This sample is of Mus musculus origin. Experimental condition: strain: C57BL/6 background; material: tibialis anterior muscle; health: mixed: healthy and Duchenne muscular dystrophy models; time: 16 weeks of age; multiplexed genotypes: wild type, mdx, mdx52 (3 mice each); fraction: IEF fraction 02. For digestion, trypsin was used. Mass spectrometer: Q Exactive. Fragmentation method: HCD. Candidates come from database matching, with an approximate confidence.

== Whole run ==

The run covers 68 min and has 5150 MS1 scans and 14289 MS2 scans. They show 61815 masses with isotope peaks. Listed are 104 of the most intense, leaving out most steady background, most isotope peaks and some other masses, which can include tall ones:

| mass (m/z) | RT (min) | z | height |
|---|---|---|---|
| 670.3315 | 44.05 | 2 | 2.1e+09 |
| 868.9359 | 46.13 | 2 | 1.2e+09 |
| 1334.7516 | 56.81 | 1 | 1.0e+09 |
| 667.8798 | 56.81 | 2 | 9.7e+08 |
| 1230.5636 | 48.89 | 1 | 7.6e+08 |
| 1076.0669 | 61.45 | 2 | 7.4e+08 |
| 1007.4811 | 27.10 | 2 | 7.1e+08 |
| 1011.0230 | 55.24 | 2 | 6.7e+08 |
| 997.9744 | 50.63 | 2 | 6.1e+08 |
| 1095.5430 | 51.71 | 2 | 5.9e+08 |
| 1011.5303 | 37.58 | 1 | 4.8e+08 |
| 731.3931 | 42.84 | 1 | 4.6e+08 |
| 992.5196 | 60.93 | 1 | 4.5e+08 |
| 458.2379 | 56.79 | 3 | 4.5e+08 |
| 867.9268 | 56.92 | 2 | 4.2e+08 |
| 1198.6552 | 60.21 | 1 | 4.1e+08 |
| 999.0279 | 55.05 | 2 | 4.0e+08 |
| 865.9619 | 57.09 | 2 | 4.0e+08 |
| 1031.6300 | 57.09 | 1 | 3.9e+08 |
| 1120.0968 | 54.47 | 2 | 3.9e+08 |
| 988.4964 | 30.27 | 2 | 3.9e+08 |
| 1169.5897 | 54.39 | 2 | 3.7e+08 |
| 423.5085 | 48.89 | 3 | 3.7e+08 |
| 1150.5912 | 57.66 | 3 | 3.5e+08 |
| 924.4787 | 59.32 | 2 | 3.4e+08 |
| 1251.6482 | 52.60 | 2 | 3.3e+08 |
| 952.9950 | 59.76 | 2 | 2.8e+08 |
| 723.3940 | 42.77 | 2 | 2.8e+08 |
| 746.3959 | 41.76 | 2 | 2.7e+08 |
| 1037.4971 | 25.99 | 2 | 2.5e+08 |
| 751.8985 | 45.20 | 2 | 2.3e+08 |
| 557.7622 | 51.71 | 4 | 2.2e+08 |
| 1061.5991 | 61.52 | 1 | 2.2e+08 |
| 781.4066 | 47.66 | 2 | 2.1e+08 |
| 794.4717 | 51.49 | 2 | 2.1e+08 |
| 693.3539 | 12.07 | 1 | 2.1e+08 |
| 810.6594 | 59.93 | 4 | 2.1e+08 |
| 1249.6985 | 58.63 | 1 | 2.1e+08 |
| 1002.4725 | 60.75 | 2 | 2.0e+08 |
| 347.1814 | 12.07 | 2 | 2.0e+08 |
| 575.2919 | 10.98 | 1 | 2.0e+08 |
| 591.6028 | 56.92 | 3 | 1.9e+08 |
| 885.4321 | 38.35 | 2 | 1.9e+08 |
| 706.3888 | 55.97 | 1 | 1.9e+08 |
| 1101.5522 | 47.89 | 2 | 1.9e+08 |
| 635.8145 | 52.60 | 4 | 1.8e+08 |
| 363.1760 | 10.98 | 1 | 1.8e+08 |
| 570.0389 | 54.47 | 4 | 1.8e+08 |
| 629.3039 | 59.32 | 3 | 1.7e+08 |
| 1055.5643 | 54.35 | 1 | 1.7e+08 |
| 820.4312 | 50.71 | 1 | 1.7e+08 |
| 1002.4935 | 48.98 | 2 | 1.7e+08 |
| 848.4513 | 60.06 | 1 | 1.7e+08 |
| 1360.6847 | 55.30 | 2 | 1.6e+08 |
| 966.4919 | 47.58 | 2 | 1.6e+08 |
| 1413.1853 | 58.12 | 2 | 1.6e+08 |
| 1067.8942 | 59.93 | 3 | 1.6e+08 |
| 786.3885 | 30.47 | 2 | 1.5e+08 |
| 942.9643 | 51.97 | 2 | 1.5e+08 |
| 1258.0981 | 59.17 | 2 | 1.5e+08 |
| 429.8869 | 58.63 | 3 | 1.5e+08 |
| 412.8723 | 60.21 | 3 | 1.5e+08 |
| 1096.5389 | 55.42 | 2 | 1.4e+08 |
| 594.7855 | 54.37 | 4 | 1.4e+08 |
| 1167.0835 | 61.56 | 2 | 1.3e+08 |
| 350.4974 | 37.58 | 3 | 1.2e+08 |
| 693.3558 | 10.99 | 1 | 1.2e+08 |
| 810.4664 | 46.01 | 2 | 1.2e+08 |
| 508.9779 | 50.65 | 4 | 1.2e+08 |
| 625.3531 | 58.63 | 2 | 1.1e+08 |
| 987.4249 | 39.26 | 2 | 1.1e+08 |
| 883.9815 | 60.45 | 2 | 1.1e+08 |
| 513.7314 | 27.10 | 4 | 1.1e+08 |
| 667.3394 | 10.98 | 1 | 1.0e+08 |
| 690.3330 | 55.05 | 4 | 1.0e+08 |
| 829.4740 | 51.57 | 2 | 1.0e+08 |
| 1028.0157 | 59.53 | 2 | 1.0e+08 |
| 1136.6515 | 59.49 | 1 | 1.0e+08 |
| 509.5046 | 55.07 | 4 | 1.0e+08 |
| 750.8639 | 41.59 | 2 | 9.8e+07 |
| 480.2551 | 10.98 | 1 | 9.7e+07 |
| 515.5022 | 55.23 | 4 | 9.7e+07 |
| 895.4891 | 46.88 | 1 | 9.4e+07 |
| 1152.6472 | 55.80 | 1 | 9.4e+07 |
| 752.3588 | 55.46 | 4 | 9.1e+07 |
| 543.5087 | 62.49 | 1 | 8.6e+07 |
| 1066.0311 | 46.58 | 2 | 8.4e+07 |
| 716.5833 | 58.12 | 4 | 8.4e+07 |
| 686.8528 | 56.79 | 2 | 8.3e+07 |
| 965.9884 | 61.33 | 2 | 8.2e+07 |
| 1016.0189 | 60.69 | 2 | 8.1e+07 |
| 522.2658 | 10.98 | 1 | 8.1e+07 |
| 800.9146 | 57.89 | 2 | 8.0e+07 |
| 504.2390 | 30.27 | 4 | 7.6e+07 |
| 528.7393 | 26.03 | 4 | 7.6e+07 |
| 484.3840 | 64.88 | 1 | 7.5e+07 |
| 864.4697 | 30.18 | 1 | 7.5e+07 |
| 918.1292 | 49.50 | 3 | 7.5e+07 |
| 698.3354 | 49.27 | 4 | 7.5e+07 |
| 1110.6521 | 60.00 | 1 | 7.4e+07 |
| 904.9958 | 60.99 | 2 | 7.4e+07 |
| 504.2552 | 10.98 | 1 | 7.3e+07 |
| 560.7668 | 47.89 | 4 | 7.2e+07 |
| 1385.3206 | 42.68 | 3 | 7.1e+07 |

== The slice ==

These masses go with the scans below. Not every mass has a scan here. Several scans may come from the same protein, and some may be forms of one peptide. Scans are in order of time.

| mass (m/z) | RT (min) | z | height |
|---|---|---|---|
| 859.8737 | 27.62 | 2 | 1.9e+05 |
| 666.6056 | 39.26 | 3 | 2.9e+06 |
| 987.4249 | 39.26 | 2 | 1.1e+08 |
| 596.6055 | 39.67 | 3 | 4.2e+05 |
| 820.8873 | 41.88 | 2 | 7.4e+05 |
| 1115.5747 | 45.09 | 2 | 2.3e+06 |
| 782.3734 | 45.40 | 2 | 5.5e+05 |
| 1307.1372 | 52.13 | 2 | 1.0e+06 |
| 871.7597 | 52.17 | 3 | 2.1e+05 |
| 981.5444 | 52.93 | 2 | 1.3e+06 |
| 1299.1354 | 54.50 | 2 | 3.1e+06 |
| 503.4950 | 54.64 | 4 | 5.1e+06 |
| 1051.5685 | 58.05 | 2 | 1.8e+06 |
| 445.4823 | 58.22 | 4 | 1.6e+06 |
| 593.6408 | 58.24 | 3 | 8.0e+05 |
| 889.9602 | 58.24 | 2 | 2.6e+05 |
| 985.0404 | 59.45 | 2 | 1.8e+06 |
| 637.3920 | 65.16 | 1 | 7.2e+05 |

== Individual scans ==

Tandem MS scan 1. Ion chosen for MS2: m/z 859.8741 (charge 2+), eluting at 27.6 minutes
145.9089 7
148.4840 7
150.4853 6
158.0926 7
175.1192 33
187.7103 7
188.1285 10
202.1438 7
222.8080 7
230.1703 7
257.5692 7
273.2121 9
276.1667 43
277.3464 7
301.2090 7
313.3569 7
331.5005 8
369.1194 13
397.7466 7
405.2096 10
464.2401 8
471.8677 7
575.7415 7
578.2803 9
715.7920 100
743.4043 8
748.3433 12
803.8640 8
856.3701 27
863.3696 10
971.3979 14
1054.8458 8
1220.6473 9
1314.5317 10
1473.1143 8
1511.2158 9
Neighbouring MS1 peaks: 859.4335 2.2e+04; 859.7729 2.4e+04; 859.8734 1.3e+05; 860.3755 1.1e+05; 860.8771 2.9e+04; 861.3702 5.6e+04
Ion assignments: {"158.09": "y1-NH3+", "175.12": "y1+", "230.17": "intact tag", "273.21": "a1+", "276.17": "y2+", "301.21": "b1+", "405.21": "y3+", "464.24": "b2+", "578.28": "b3+", "748.34": "y6+", "856.37": "b5+", "863.37": "y7+", "971.40": "b6+", "1314.53": "b9+"}
Suggested sequence: [+229.1629]-AM[+31.9898]NYDDEVDETR
Certainty: 0.90
Source protein: Titin (Ttn, A2ASS6)

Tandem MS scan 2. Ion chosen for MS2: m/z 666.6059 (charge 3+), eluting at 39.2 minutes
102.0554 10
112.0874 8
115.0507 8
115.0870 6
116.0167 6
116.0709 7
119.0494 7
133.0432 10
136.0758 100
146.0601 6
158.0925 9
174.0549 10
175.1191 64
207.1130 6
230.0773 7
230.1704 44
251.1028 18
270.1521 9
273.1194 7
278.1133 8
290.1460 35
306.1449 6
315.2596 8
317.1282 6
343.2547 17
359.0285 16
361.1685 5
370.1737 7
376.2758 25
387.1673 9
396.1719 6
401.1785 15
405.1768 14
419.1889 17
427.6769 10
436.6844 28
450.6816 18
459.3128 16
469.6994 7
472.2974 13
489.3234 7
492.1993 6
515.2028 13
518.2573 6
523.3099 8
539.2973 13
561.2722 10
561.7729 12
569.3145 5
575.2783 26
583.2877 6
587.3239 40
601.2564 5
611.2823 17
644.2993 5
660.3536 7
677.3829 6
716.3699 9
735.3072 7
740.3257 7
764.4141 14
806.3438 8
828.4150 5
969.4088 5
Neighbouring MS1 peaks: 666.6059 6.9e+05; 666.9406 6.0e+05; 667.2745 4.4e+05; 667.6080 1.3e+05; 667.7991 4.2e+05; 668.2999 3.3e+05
Ion assignments: {"102.06": "imm(E)", "112.09": "imm(R-NH3)", "133.04": "imm(C(cam))", "136.08": "imm(Y)", "158.09": "y1-NH3+", "175.12": "y1+", "230.17": "intact tag", "273.12": "y2-NH3+", "290.15": "y2+", "315.26": "a1+", "317.13": "int C[+57.0215]GV", "343.25": "b1+", "401.18": "y3-H2O+", "419.19": "y3+", "472.30": "b2+", "518.26": "y4+", "575.28": "y5+", "583.29": "a3+", "611.28": "b3+", "735.31": "y6+", "740.33": "b4+", "806.34": "y7+", "969.41": "y8+"}
Suggested sequence: [+229.1629]-LEDEC[+57.0215]EYAC[+57.0215]GVEDR and an aluminium ion in place of three protons (+23.958 Da), position not fixed by the fragments
Certainty: 0.90
Source protein: Titin (Ttn, A2ASS6)

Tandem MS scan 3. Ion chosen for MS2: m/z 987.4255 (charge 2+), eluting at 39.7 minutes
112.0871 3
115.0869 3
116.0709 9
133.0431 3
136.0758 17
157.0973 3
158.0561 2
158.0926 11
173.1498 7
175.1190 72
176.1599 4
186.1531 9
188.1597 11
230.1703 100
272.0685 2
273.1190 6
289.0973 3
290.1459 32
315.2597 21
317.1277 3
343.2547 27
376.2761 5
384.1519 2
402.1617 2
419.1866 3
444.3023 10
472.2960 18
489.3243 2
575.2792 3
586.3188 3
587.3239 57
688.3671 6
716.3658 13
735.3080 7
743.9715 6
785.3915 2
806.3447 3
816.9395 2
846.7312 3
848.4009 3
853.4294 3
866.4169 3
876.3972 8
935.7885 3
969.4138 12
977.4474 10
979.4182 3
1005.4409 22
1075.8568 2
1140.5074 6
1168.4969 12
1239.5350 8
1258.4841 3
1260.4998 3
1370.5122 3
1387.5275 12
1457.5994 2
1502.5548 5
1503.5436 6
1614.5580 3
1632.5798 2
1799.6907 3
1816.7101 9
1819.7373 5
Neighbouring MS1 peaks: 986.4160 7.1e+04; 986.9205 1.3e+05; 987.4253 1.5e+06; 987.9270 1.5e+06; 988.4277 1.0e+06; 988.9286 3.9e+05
Compared with scan 2, this peptide measures about 23.96 Da lighter. The peaks in common include that scan's b2+, y1+, y2+, y3+, y5+, y6+, y7+ and y8+. Shifted by that mass: scan 2's b3+ to 587.32, b4+ to 716.37.
Ion assignments: {"112.09": "imm(R-NH3)", "133.04": "imm(C(cam))", "136.08": "imm(Y)", "157.10": "int GV", "158.09": "y1-NH3+", "175.12": "y1+", "230.17": "intact tag", "273.12": "y2-NH3+", "289.10": "int AC[+57.0215]G", "290.15": "y2+", "315.26": "a1+", "317.13": "int C[+57.0215]GV", "343.25": "b1+", "402.16": "y3-NH3+", "419.19": "y3+", "444.30": "a2+", "472.30": "b2+", "575.28": "y5+", "587.32": "b3+", "688.37": "a4+", "716.37": "b4+", "735.31": "y6+", "806.34": "y7+", "848.40": "a5+", "876.40": "b5+", "969.41": "y8+", "977.45": "a6+", "1005.44": "b6+", "1140.51": "a7+", "1168.50": "b7+", "1239.54": "b8+", "1258.48": "y10+", "1387.53": "y11+", "1502.55": "y12+", "1614.56": "y13-NH3+"}
Suggested sequence: [+229.1629]-LEDEC[+57.0215]EYAC[+57.0215]GVEDR
Certainty: 0.99
Source protein: Titin (Ttn, A2ASS6)

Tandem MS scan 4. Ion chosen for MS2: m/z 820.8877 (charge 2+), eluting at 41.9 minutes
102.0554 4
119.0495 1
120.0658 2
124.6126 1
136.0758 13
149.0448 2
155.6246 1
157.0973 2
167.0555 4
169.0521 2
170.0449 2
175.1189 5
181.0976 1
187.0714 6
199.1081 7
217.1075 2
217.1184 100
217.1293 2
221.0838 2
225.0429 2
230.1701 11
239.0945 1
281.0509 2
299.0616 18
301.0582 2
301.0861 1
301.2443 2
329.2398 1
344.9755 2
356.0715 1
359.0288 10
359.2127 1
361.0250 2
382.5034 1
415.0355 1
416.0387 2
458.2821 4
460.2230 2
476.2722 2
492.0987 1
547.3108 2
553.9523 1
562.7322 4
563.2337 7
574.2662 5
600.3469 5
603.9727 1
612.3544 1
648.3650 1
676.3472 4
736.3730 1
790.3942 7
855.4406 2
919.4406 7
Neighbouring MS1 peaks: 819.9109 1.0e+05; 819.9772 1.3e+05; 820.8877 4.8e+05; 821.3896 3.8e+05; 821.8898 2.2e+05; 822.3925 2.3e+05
Ion assignments: {"102.06": "y1-H2O+", "120.07": "y1+", "136.08": "imm(Y)", "157.10": "int GV", "187.07": "int GE", "199.11": "y2-H2O+", "217.12": "y2+", "230.17": "intact tag", "301.24": "a1+", "329.24": "b1+", "476.27": "b2+", "547.31": "b3+", "612.35": "b4-CH4SO+", "676.35": "b4+", "790.39": "b5+", "855.44": "b6-CH4SO+", "919.44": "b6+"}
Suggested sequence: [+229.1629]-VM[+15.9949]AENEYGVGEPT
Certainty: 0.99
Source protein: Titin (Ttn, A2ASS6)

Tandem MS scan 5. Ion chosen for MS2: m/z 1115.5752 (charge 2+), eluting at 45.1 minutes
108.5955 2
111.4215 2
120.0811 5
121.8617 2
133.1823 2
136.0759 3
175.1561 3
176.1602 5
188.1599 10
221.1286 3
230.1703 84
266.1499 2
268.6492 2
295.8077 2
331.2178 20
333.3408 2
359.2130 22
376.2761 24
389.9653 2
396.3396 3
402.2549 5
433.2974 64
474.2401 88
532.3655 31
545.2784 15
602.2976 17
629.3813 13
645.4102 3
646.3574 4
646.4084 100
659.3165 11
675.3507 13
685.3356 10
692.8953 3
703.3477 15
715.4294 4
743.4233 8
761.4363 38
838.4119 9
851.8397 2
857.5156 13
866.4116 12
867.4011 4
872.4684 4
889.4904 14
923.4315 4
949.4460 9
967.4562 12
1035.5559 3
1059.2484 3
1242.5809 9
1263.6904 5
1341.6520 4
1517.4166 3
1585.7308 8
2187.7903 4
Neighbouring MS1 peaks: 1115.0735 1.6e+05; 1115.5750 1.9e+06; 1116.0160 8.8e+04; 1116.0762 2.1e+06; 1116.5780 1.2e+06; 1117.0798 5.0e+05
Ion assignments: {"120.08": "imm(F)", "136.08": "imm(Y)", "230.17": "intact tag", "331.22": "a1+", "359.21": "b1+", "376.28": "y1+", "433.30": "y2+", "474.24": "b2+", "532.37": "y3+", "545.28": "b3+", "602.30": "b4+", "629.38": "y4-NH3+", "646.41": "y4+", "675.35": "a5+", "685.34": "b5-H2O+", "703.35": "b5+", "761.44": "y5+", "838.41": "a6+", "866.41": "b6+", "872.47": "y6-NH3+", "889.49": "y6+", "949.45": "b7-H2O+", "967.46": "b7+", "1242.58": "b9+", "1263.69": "y9+", "1341.65": "b10+"}
Suggested sequence: [+229.1629]-EDAGTYTFQVQN[+0.9840]NVGK[+229.1629]
Certainty: 0.98
Source protein: Titin (Ttn, A2ASS6)

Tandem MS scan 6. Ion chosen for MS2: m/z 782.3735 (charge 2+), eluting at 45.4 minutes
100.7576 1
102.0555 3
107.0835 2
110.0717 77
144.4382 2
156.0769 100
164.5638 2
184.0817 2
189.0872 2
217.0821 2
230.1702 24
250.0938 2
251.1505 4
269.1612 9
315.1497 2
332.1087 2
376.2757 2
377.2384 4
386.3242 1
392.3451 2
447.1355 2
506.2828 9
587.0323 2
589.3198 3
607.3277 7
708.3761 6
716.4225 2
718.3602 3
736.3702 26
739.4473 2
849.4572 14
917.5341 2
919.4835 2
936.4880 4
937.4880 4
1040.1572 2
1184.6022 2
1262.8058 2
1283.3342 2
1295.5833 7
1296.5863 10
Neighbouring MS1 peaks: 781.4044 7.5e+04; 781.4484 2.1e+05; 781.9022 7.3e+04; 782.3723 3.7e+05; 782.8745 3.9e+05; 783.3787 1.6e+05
Ion assignments: {"102.06": "imm(E)", "110.07": "imm(H)", "156.08": "y1+", "189.09": "int SE-CO", "217.08": "int SE", "230.17": "intact tag", "251.15": "y2-H2O+", "269.16": "y2+", "332.11": "int SED", "377.24": "b1+", "447.14": "int SEDD", "506.28": "b2+", "589.32": "b3-H2O+", "607.33": "b3+", "708.38": "a4+", "718.36": "b4-H2O+", "736.37": "b4+", "849.46": "b5+", "936.49": "b6+", "937.49": "b6+ isotope", "1295.58": "b9+", "1296.59": "b9+ isotope"}
Suggested sequence: [+229.1629]-FETEISEDDIH
Certainty: 0.99
Source protein: Titin (Ttn, A2ASS6)

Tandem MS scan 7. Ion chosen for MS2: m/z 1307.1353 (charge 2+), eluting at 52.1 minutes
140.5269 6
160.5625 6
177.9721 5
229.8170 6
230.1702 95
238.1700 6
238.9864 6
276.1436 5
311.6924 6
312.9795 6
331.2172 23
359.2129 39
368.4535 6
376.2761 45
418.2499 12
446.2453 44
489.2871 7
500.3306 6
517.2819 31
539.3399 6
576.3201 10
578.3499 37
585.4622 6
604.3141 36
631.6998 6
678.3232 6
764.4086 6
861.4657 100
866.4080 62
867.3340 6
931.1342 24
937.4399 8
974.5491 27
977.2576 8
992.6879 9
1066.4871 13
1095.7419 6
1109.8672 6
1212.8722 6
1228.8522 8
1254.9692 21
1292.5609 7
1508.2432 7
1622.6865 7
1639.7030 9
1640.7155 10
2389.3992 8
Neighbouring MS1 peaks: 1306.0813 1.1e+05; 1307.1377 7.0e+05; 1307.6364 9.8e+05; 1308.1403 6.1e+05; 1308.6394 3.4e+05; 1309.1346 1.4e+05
Ion assignments: {"230.17": "intact tag", "331.22": "a1+", "359.21": "b1+", "376.28": "y1+", "418.25": "a2+", "446.25": "b2+", "489.29": "a3+", "517.28": "b3+", "576.32": "a4+", "578.35": "y2+", "604.31": "b4+", "764.41": "y4+", "861.47": "y5+", "866.41": "b6+", "937.44": "b7+", "974.55": "y6+", "1066.49": "b8+", "1639.70": "b13+", "1640.72": "b13+ isotope"}
Suggested sequence: [+229.1629]-ESASFDAEISEEDIPGEW[+15.9949]K[+229.1629]
Certainty: 0.90
Source protein: Titin (Ttn, A2ASS6)

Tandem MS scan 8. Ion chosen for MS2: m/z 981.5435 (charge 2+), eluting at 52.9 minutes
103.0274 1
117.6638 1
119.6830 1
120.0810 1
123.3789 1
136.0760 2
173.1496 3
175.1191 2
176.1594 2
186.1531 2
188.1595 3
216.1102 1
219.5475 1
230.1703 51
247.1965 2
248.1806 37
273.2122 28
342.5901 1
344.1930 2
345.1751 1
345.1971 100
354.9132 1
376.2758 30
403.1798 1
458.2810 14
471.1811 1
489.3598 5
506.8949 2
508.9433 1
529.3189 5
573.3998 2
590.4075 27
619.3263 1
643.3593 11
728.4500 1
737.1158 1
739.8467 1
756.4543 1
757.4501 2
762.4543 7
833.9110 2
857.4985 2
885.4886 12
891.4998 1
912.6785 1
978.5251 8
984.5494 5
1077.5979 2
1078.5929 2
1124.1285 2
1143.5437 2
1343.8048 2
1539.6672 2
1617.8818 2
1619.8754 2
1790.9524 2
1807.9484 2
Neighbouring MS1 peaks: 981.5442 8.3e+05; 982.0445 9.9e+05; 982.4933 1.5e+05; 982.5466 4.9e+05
Ion assignments: {"230.17": "intact tag", "345.20": "b1+", "376.28": "y1+", "458.28": "b2+", "489.36": "y2+", "529.32": "b3+", "590.41": "y3+", "643.36": "b4+", "762.45": "y5+", "857.50": "a6+", "885.49": "b6+", "891.50": "y6+", "978.53": "y7+", "984.55": "b7+", "1077.60": "y8+", "1078.59": "y8+ isotope", "1617.88": "y13+"}
Suggested sequence: [+229.1629]-N[+0.9840]LANLEVSEGDTIK[+229.1629]
Certainty: 0.99
Source protein: Titin (Ttn, A2ASS6)

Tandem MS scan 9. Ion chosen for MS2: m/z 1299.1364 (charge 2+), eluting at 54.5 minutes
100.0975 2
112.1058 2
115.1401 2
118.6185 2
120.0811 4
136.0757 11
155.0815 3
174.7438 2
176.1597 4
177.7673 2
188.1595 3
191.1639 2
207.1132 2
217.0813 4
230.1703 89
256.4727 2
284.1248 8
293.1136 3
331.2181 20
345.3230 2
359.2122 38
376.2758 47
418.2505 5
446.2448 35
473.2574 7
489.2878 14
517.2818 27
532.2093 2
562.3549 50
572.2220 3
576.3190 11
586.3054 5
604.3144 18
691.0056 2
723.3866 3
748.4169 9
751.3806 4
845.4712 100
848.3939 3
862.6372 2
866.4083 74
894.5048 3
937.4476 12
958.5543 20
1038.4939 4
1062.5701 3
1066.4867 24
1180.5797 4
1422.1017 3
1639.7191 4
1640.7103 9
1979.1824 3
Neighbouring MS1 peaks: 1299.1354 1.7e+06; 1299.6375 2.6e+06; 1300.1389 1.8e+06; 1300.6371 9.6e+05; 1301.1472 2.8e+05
Relative to scan 7, this peptide measures about 16.00 Da lighter. Recurring here: scan 7's b2+, b3+, b4+, b6+, b7+, b8+, b13+ and y1+. Moved by the same mass: that scan's y2+ to 562.35, y4+ to 748.42, y5+ to 845.47, y6+ to 958.55.
Ion assignments: {"120.08": "imm(F)", "155.08": "int PG", "217.08": "int SE", "230.17": "intact tag", "284.12": "int PGE", "331.22": "a1+", "359.21": "b1+", "376.28": "y1+", "418.25": "a2+", "446.24": "b2+", "489.29": "a3+", "517.28": "b3+", "562.35": "y2+", "576.32": "a4+", "586.31": "b4-H2O+", "604.31": "b4+", "723.39": "a5+", "748.42": "y4+", "751.38": "b5+", "845.47": "y5+", "848.39": "b6-H2O+", "866.41": "b6+", "937.45": "b7+", "958.55": "y6+", "1038.49": "a8+", "1066.49": "b8+", "1639.72": "b13+"}
Suggested sequence: [+229.1629]-ESASFDAEISEEDIPGEWK[+229.1629]
Certainty: 0.99
Source protein: Titin (Ttn, A2ASS6)

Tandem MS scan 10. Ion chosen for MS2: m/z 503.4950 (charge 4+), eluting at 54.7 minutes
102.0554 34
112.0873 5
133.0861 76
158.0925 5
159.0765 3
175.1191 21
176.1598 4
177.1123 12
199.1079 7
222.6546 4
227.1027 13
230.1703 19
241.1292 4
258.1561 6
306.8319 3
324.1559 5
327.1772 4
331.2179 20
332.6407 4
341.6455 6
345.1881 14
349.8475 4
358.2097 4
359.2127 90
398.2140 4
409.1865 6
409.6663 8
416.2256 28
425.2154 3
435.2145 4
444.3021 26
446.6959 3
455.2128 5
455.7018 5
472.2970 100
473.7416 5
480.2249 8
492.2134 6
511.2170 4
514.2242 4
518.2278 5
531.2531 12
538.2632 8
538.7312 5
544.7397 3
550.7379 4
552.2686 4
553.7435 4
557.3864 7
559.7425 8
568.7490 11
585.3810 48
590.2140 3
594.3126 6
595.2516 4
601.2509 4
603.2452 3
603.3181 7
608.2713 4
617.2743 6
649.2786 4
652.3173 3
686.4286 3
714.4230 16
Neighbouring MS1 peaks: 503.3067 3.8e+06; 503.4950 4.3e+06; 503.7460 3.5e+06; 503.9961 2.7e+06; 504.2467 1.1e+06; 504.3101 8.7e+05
Ion assignments: {"102.06": "imm(E)", "112.09": "imm(R-NH3)", "158.09": "y1-NH3+", "159.08": "int AS", "175.12": "y1+", "199.11": "int EP-CO", "227.10": "int EP", "230.17": "intact tag", "258.16": "y2-CH4SO+", "324.16": "int EPP", "331.22": "a1+", "345.19": "y3-CH4SO+", "359.21": "b1+", "409.19": "y3+", "416.23": "y4-CH4SO+", "444.30": "a2+", "472.30": "b2+", "480.22": "y4+", "531.25": "y5-CH4SO+", "557.39": "a3+", "585.38": "b3+", "590.21": "int PPEID[+37.9469]", "595.25": "y5+", "617.27": "y11-CH4SO++", "649.28": "y11++", "686.43": "a4+", "714.42": "b4+"}
Suggested sequence: [+229.1629]-EILEPPEIDLDASM[+15.9949]R and a calcium ion in place of two protons (+37.947 Da), position not fixed by the fragments
Certainty: 0.90
Source protein: Titin (Ttn, A2ASS6)

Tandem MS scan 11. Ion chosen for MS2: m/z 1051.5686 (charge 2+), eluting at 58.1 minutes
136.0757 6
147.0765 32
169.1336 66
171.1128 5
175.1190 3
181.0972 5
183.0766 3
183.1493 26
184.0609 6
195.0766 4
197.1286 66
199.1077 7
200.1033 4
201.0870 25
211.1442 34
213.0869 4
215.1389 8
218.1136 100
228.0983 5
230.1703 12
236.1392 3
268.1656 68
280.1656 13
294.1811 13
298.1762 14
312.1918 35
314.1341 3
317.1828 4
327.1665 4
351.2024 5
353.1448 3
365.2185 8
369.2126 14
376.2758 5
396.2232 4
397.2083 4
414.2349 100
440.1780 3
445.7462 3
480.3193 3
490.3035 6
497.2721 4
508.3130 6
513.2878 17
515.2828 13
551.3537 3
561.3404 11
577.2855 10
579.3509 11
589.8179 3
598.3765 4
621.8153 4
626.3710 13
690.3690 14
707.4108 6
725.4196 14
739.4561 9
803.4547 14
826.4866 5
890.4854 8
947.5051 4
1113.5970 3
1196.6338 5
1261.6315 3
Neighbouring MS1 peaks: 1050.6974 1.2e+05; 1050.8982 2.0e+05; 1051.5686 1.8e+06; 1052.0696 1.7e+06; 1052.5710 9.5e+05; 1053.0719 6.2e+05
Ion assignments: {"147.08": "y1+", "200.10": "y2-H2O+", "201.09": "y2-NH3+", "218.11": "y2+", "230.17": "intact tag", "268.17": "int PVA", "280.17": "int TVP-H2O", "294.18": "int PLT-H2O", "298.18": "int TVP", "312.19": "int PLT", "317.18": "y3+", "369.21": "int TPVA", "396.22": "y4-H2O+", "397.21": "y4-NH3+", "414.23": "y4+", "497.27": "y5-H2O+", "508.31": "int PLTPV", "513.29": "b3-CH4SO+", "515.28": "y5+", "577.29": "b3+", "579.35": "int PLTPVA", "626.37": "b4-CH4SO+", "690.37": "b4+", "707.41": "y7-H2O+", "725.42": "y7+", "739.46": "b5-CH4SO+", "803.45": "b5+", "826.49": "b6-CH4SO+", "890.49": "b6+", "947.51": "b7+", "1113.60": "b9-CH4SO+"}
Suggested sequence: [+229.1629]-M[+15.9949]AEILSGTETVPLTPVAQ
Certainty: 0.99
Source protein: Titin (Ttn, A2ASS6)

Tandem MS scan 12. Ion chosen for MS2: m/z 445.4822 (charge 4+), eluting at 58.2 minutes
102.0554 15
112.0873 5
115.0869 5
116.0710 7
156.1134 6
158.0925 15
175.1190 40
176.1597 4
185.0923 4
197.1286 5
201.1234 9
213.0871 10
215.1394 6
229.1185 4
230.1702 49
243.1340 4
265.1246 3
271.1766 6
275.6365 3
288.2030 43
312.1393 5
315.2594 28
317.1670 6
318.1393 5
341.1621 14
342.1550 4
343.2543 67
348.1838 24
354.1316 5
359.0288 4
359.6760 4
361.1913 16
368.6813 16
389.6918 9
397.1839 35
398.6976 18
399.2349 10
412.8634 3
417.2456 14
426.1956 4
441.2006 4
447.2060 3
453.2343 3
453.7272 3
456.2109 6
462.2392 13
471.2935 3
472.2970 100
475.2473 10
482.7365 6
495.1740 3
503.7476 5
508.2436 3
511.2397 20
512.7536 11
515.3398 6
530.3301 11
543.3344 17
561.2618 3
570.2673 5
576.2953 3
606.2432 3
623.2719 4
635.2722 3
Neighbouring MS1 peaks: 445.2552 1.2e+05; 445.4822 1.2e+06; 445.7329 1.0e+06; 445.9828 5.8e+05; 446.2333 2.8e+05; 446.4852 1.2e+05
Ion assignments: {"102.06": "imm(E)", "112.09": "imm(R-NH3)", "158.09": "y1-NH3+", "175.12": "y1+", "185.09": "int PD-CO", "201.12": "int DI-CO", "213.09": "int PD", "215.14": "int LE-CO", "229.12": "int DI", "230.17": "intact tag", "243.13": "int LE", "271.18": "y2-NH3+", "288.20": "y2+", "315.26": "a1+", "342.16": "y5++", "343.25": "b1+", "389.69": "y6-H2O++", "398.70": "y6++", "399.23": "y3-H2O+", "417.25": "y3+", "441.20": "int PDID", "447.21": "y7-H2O++", "456.21": "y7++", "472.30": "b2+", "495.17": "int IDLD[+37.9469]", "503.75": "y8-H2O++", "512.75": "y8++", "515.34": "a3+", "530.33": "y4+", "543.33": "b3+", "561.26": "y9-H2O++", "570.27": "y9++"}
Suggested sequence: [+229.1629]-LEAPDIDLDLELR and a calcium ion in place of two protons (+37.947 Da), position not fixed by the fragments
Certainty: 0.90
Source protein: Titin (Ttn, A2ASS6)

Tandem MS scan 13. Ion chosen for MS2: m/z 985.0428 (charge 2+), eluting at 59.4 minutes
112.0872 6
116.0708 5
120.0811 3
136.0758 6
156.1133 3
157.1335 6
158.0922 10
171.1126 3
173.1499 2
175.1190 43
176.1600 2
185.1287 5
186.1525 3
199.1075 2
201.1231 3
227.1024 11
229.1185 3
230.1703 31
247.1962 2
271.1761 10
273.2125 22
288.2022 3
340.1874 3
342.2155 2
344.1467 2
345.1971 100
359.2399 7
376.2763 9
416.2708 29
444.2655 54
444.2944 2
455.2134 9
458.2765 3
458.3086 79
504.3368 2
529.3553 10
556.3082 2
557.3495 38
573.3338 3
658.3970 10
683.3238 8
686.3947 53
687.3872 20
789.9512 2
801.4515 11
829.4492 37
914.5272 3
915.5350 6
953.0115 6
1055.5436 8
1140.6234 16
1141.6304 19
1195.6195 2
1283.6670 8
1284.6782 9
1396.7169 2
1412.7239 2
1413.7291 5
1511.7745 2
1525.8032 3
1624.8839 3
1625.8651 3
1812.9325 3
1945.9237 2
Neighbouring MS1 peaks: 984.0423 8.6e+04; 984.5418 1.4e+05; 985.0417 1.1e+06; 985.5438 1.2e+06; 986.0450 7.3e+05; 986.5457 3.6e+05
Ion assignments: {"112.09": "imm(R-NH3)", "157.13": "int AL-CO", "158.09": "y1-NH3+", "171.11": "int VA", "175.12": "y1+", "185.13": "int AL", "199.11": "int PE-CO", "201.12": "int ID-CO", "227.10": "int PE", "229.12": "int ID", "230.17": "intact tag", "271.18": "y2-NH3+", "288.20": "y2+", "340.19": "int PEI", "342.22": "y3-NH3+", "344.15": "int DLD", "345.20": "b1+", "359.24": "y3+", "416.27": "a2+", "444.27": "b2+", "455.21": "int PEID", "458.31": "y4+", "529.36": "a3+", "556.31": "y5-NH3+", "557.35": "b3+", "573.33": "y5+", "658.40": "a4+", "683.32": "int PEIDLD", "686.39": "b4+", "801.45": "y7+", "829.45": "b5+", "914.53": "y8+", "1055.54": "b7+", "1140.62": "y10+", "1141.63": "y10+ isotope", "1283.67": "b9+", "1284.68": "b9+ isotope", "1412.72": "y12+", "1511.77": "b11+", "1525.80": "y13+", "1624.88": "y14+"}
Suggested sequence: [+229.1629]-DVLEE[+14.0157]PEIDLDVALR
Certainty: 0.90
Source protein: Titin (Ttn, A2ASS6)

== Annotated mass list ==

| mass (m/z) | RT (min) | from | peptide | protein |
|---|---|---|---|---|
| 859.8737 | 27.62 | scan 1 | [+229.1629]-AM[+31.9898]NYDDEVDETR | Ttn |
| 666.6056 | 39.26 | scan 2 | [+229.1629]-LEDEC[+57.0215]EYAC[+57.0215]GVEDR + an aluminium ion in place of three protons (+23.958 Da) (site open) | Ttn |
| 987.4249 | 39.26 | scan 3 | [+229.1629]-LEDEC[+57.0215]EYAC[+57.0215]GVEDR | Ttn |
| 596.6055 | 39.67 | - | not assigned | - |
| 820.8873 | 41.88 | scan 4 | [+229.1629]-VM[+15.9949]AENEYGVGEPT | Ttn |
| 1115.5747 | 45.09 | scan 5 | [+229.1629]-EDAGTYTFQVQN[+0.9840]NVGK[+229.1629] | Ttn |
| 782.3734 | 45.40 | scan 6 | [+229.1629]-FETEISEDDIH | Ttn |
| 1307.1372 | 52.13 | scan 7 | [+229.1629]-ESASFDAEISEEDIPGEW[+15.9949]K[+229.1629] | Ttn |
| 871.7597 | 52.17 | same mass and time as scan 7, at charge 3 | [+229.1629]-ESASFDAEISEEDIPGEW[+15.9949]K[+229.1629] | Ttn |
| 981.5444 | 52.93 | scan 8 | [+229.1629]-N[+0.9840]LANLEVSEGDTIK[+229.1629] | Ttn |
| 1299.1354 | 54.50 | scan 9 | [+229.1629]-ESASFDAEISEEDIPGEWK[+229.1629] | Ttn |
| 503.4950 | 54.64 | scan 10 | [+229.1629]-EILEPPEIDLDASM[+15.9949]R plus a calcium ion in place of two protons (+37.947 Da), site not determined | Ttn |
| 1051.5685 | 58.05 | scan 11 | [+229.1629]-M[+15.9949]AEILSGTETVPLTPVAQ | Ttn |
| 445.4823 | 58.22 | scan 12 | [+229.1629]-LEAPDIDLDLELR with a calcium ion in place of two protons (+37.947 Da); the site is not settled | Ttn |
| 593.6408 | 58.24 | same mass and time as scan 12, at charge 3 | [+229.1629]-LEAPDIDLDLELR with a calcium ion in place of two protons (+37.947 Da); the site is not settled | Ttn |
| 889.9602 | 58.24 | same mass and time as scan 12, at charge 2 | [+229.1629]-LEAPDIDLDLELR and a calcium ion in place of two protons (+37.947 Da), position not fixed by the fragments | Ttn |
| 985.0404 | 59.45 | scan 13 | [+229.1629]-DVLEE[+14.0157]PEIDLDVALR | Ttn |
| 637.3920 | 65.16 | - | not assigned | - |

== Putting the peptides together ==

- Scans 1, 2, 3, 4, 5, 6, 7, 8, 9, 10, 11, 12 and 13: 11 peptides of Titin (Ttn, A2ASS6). These scans cover residues 6657-6672, 13201-13219, 13915-13925, 14257-14270, 14675-14688, 20388-20402, 22730-22742, 24726-24738, 29053-29067, 33010-33021 and 33703-33720 of its 35213 residues.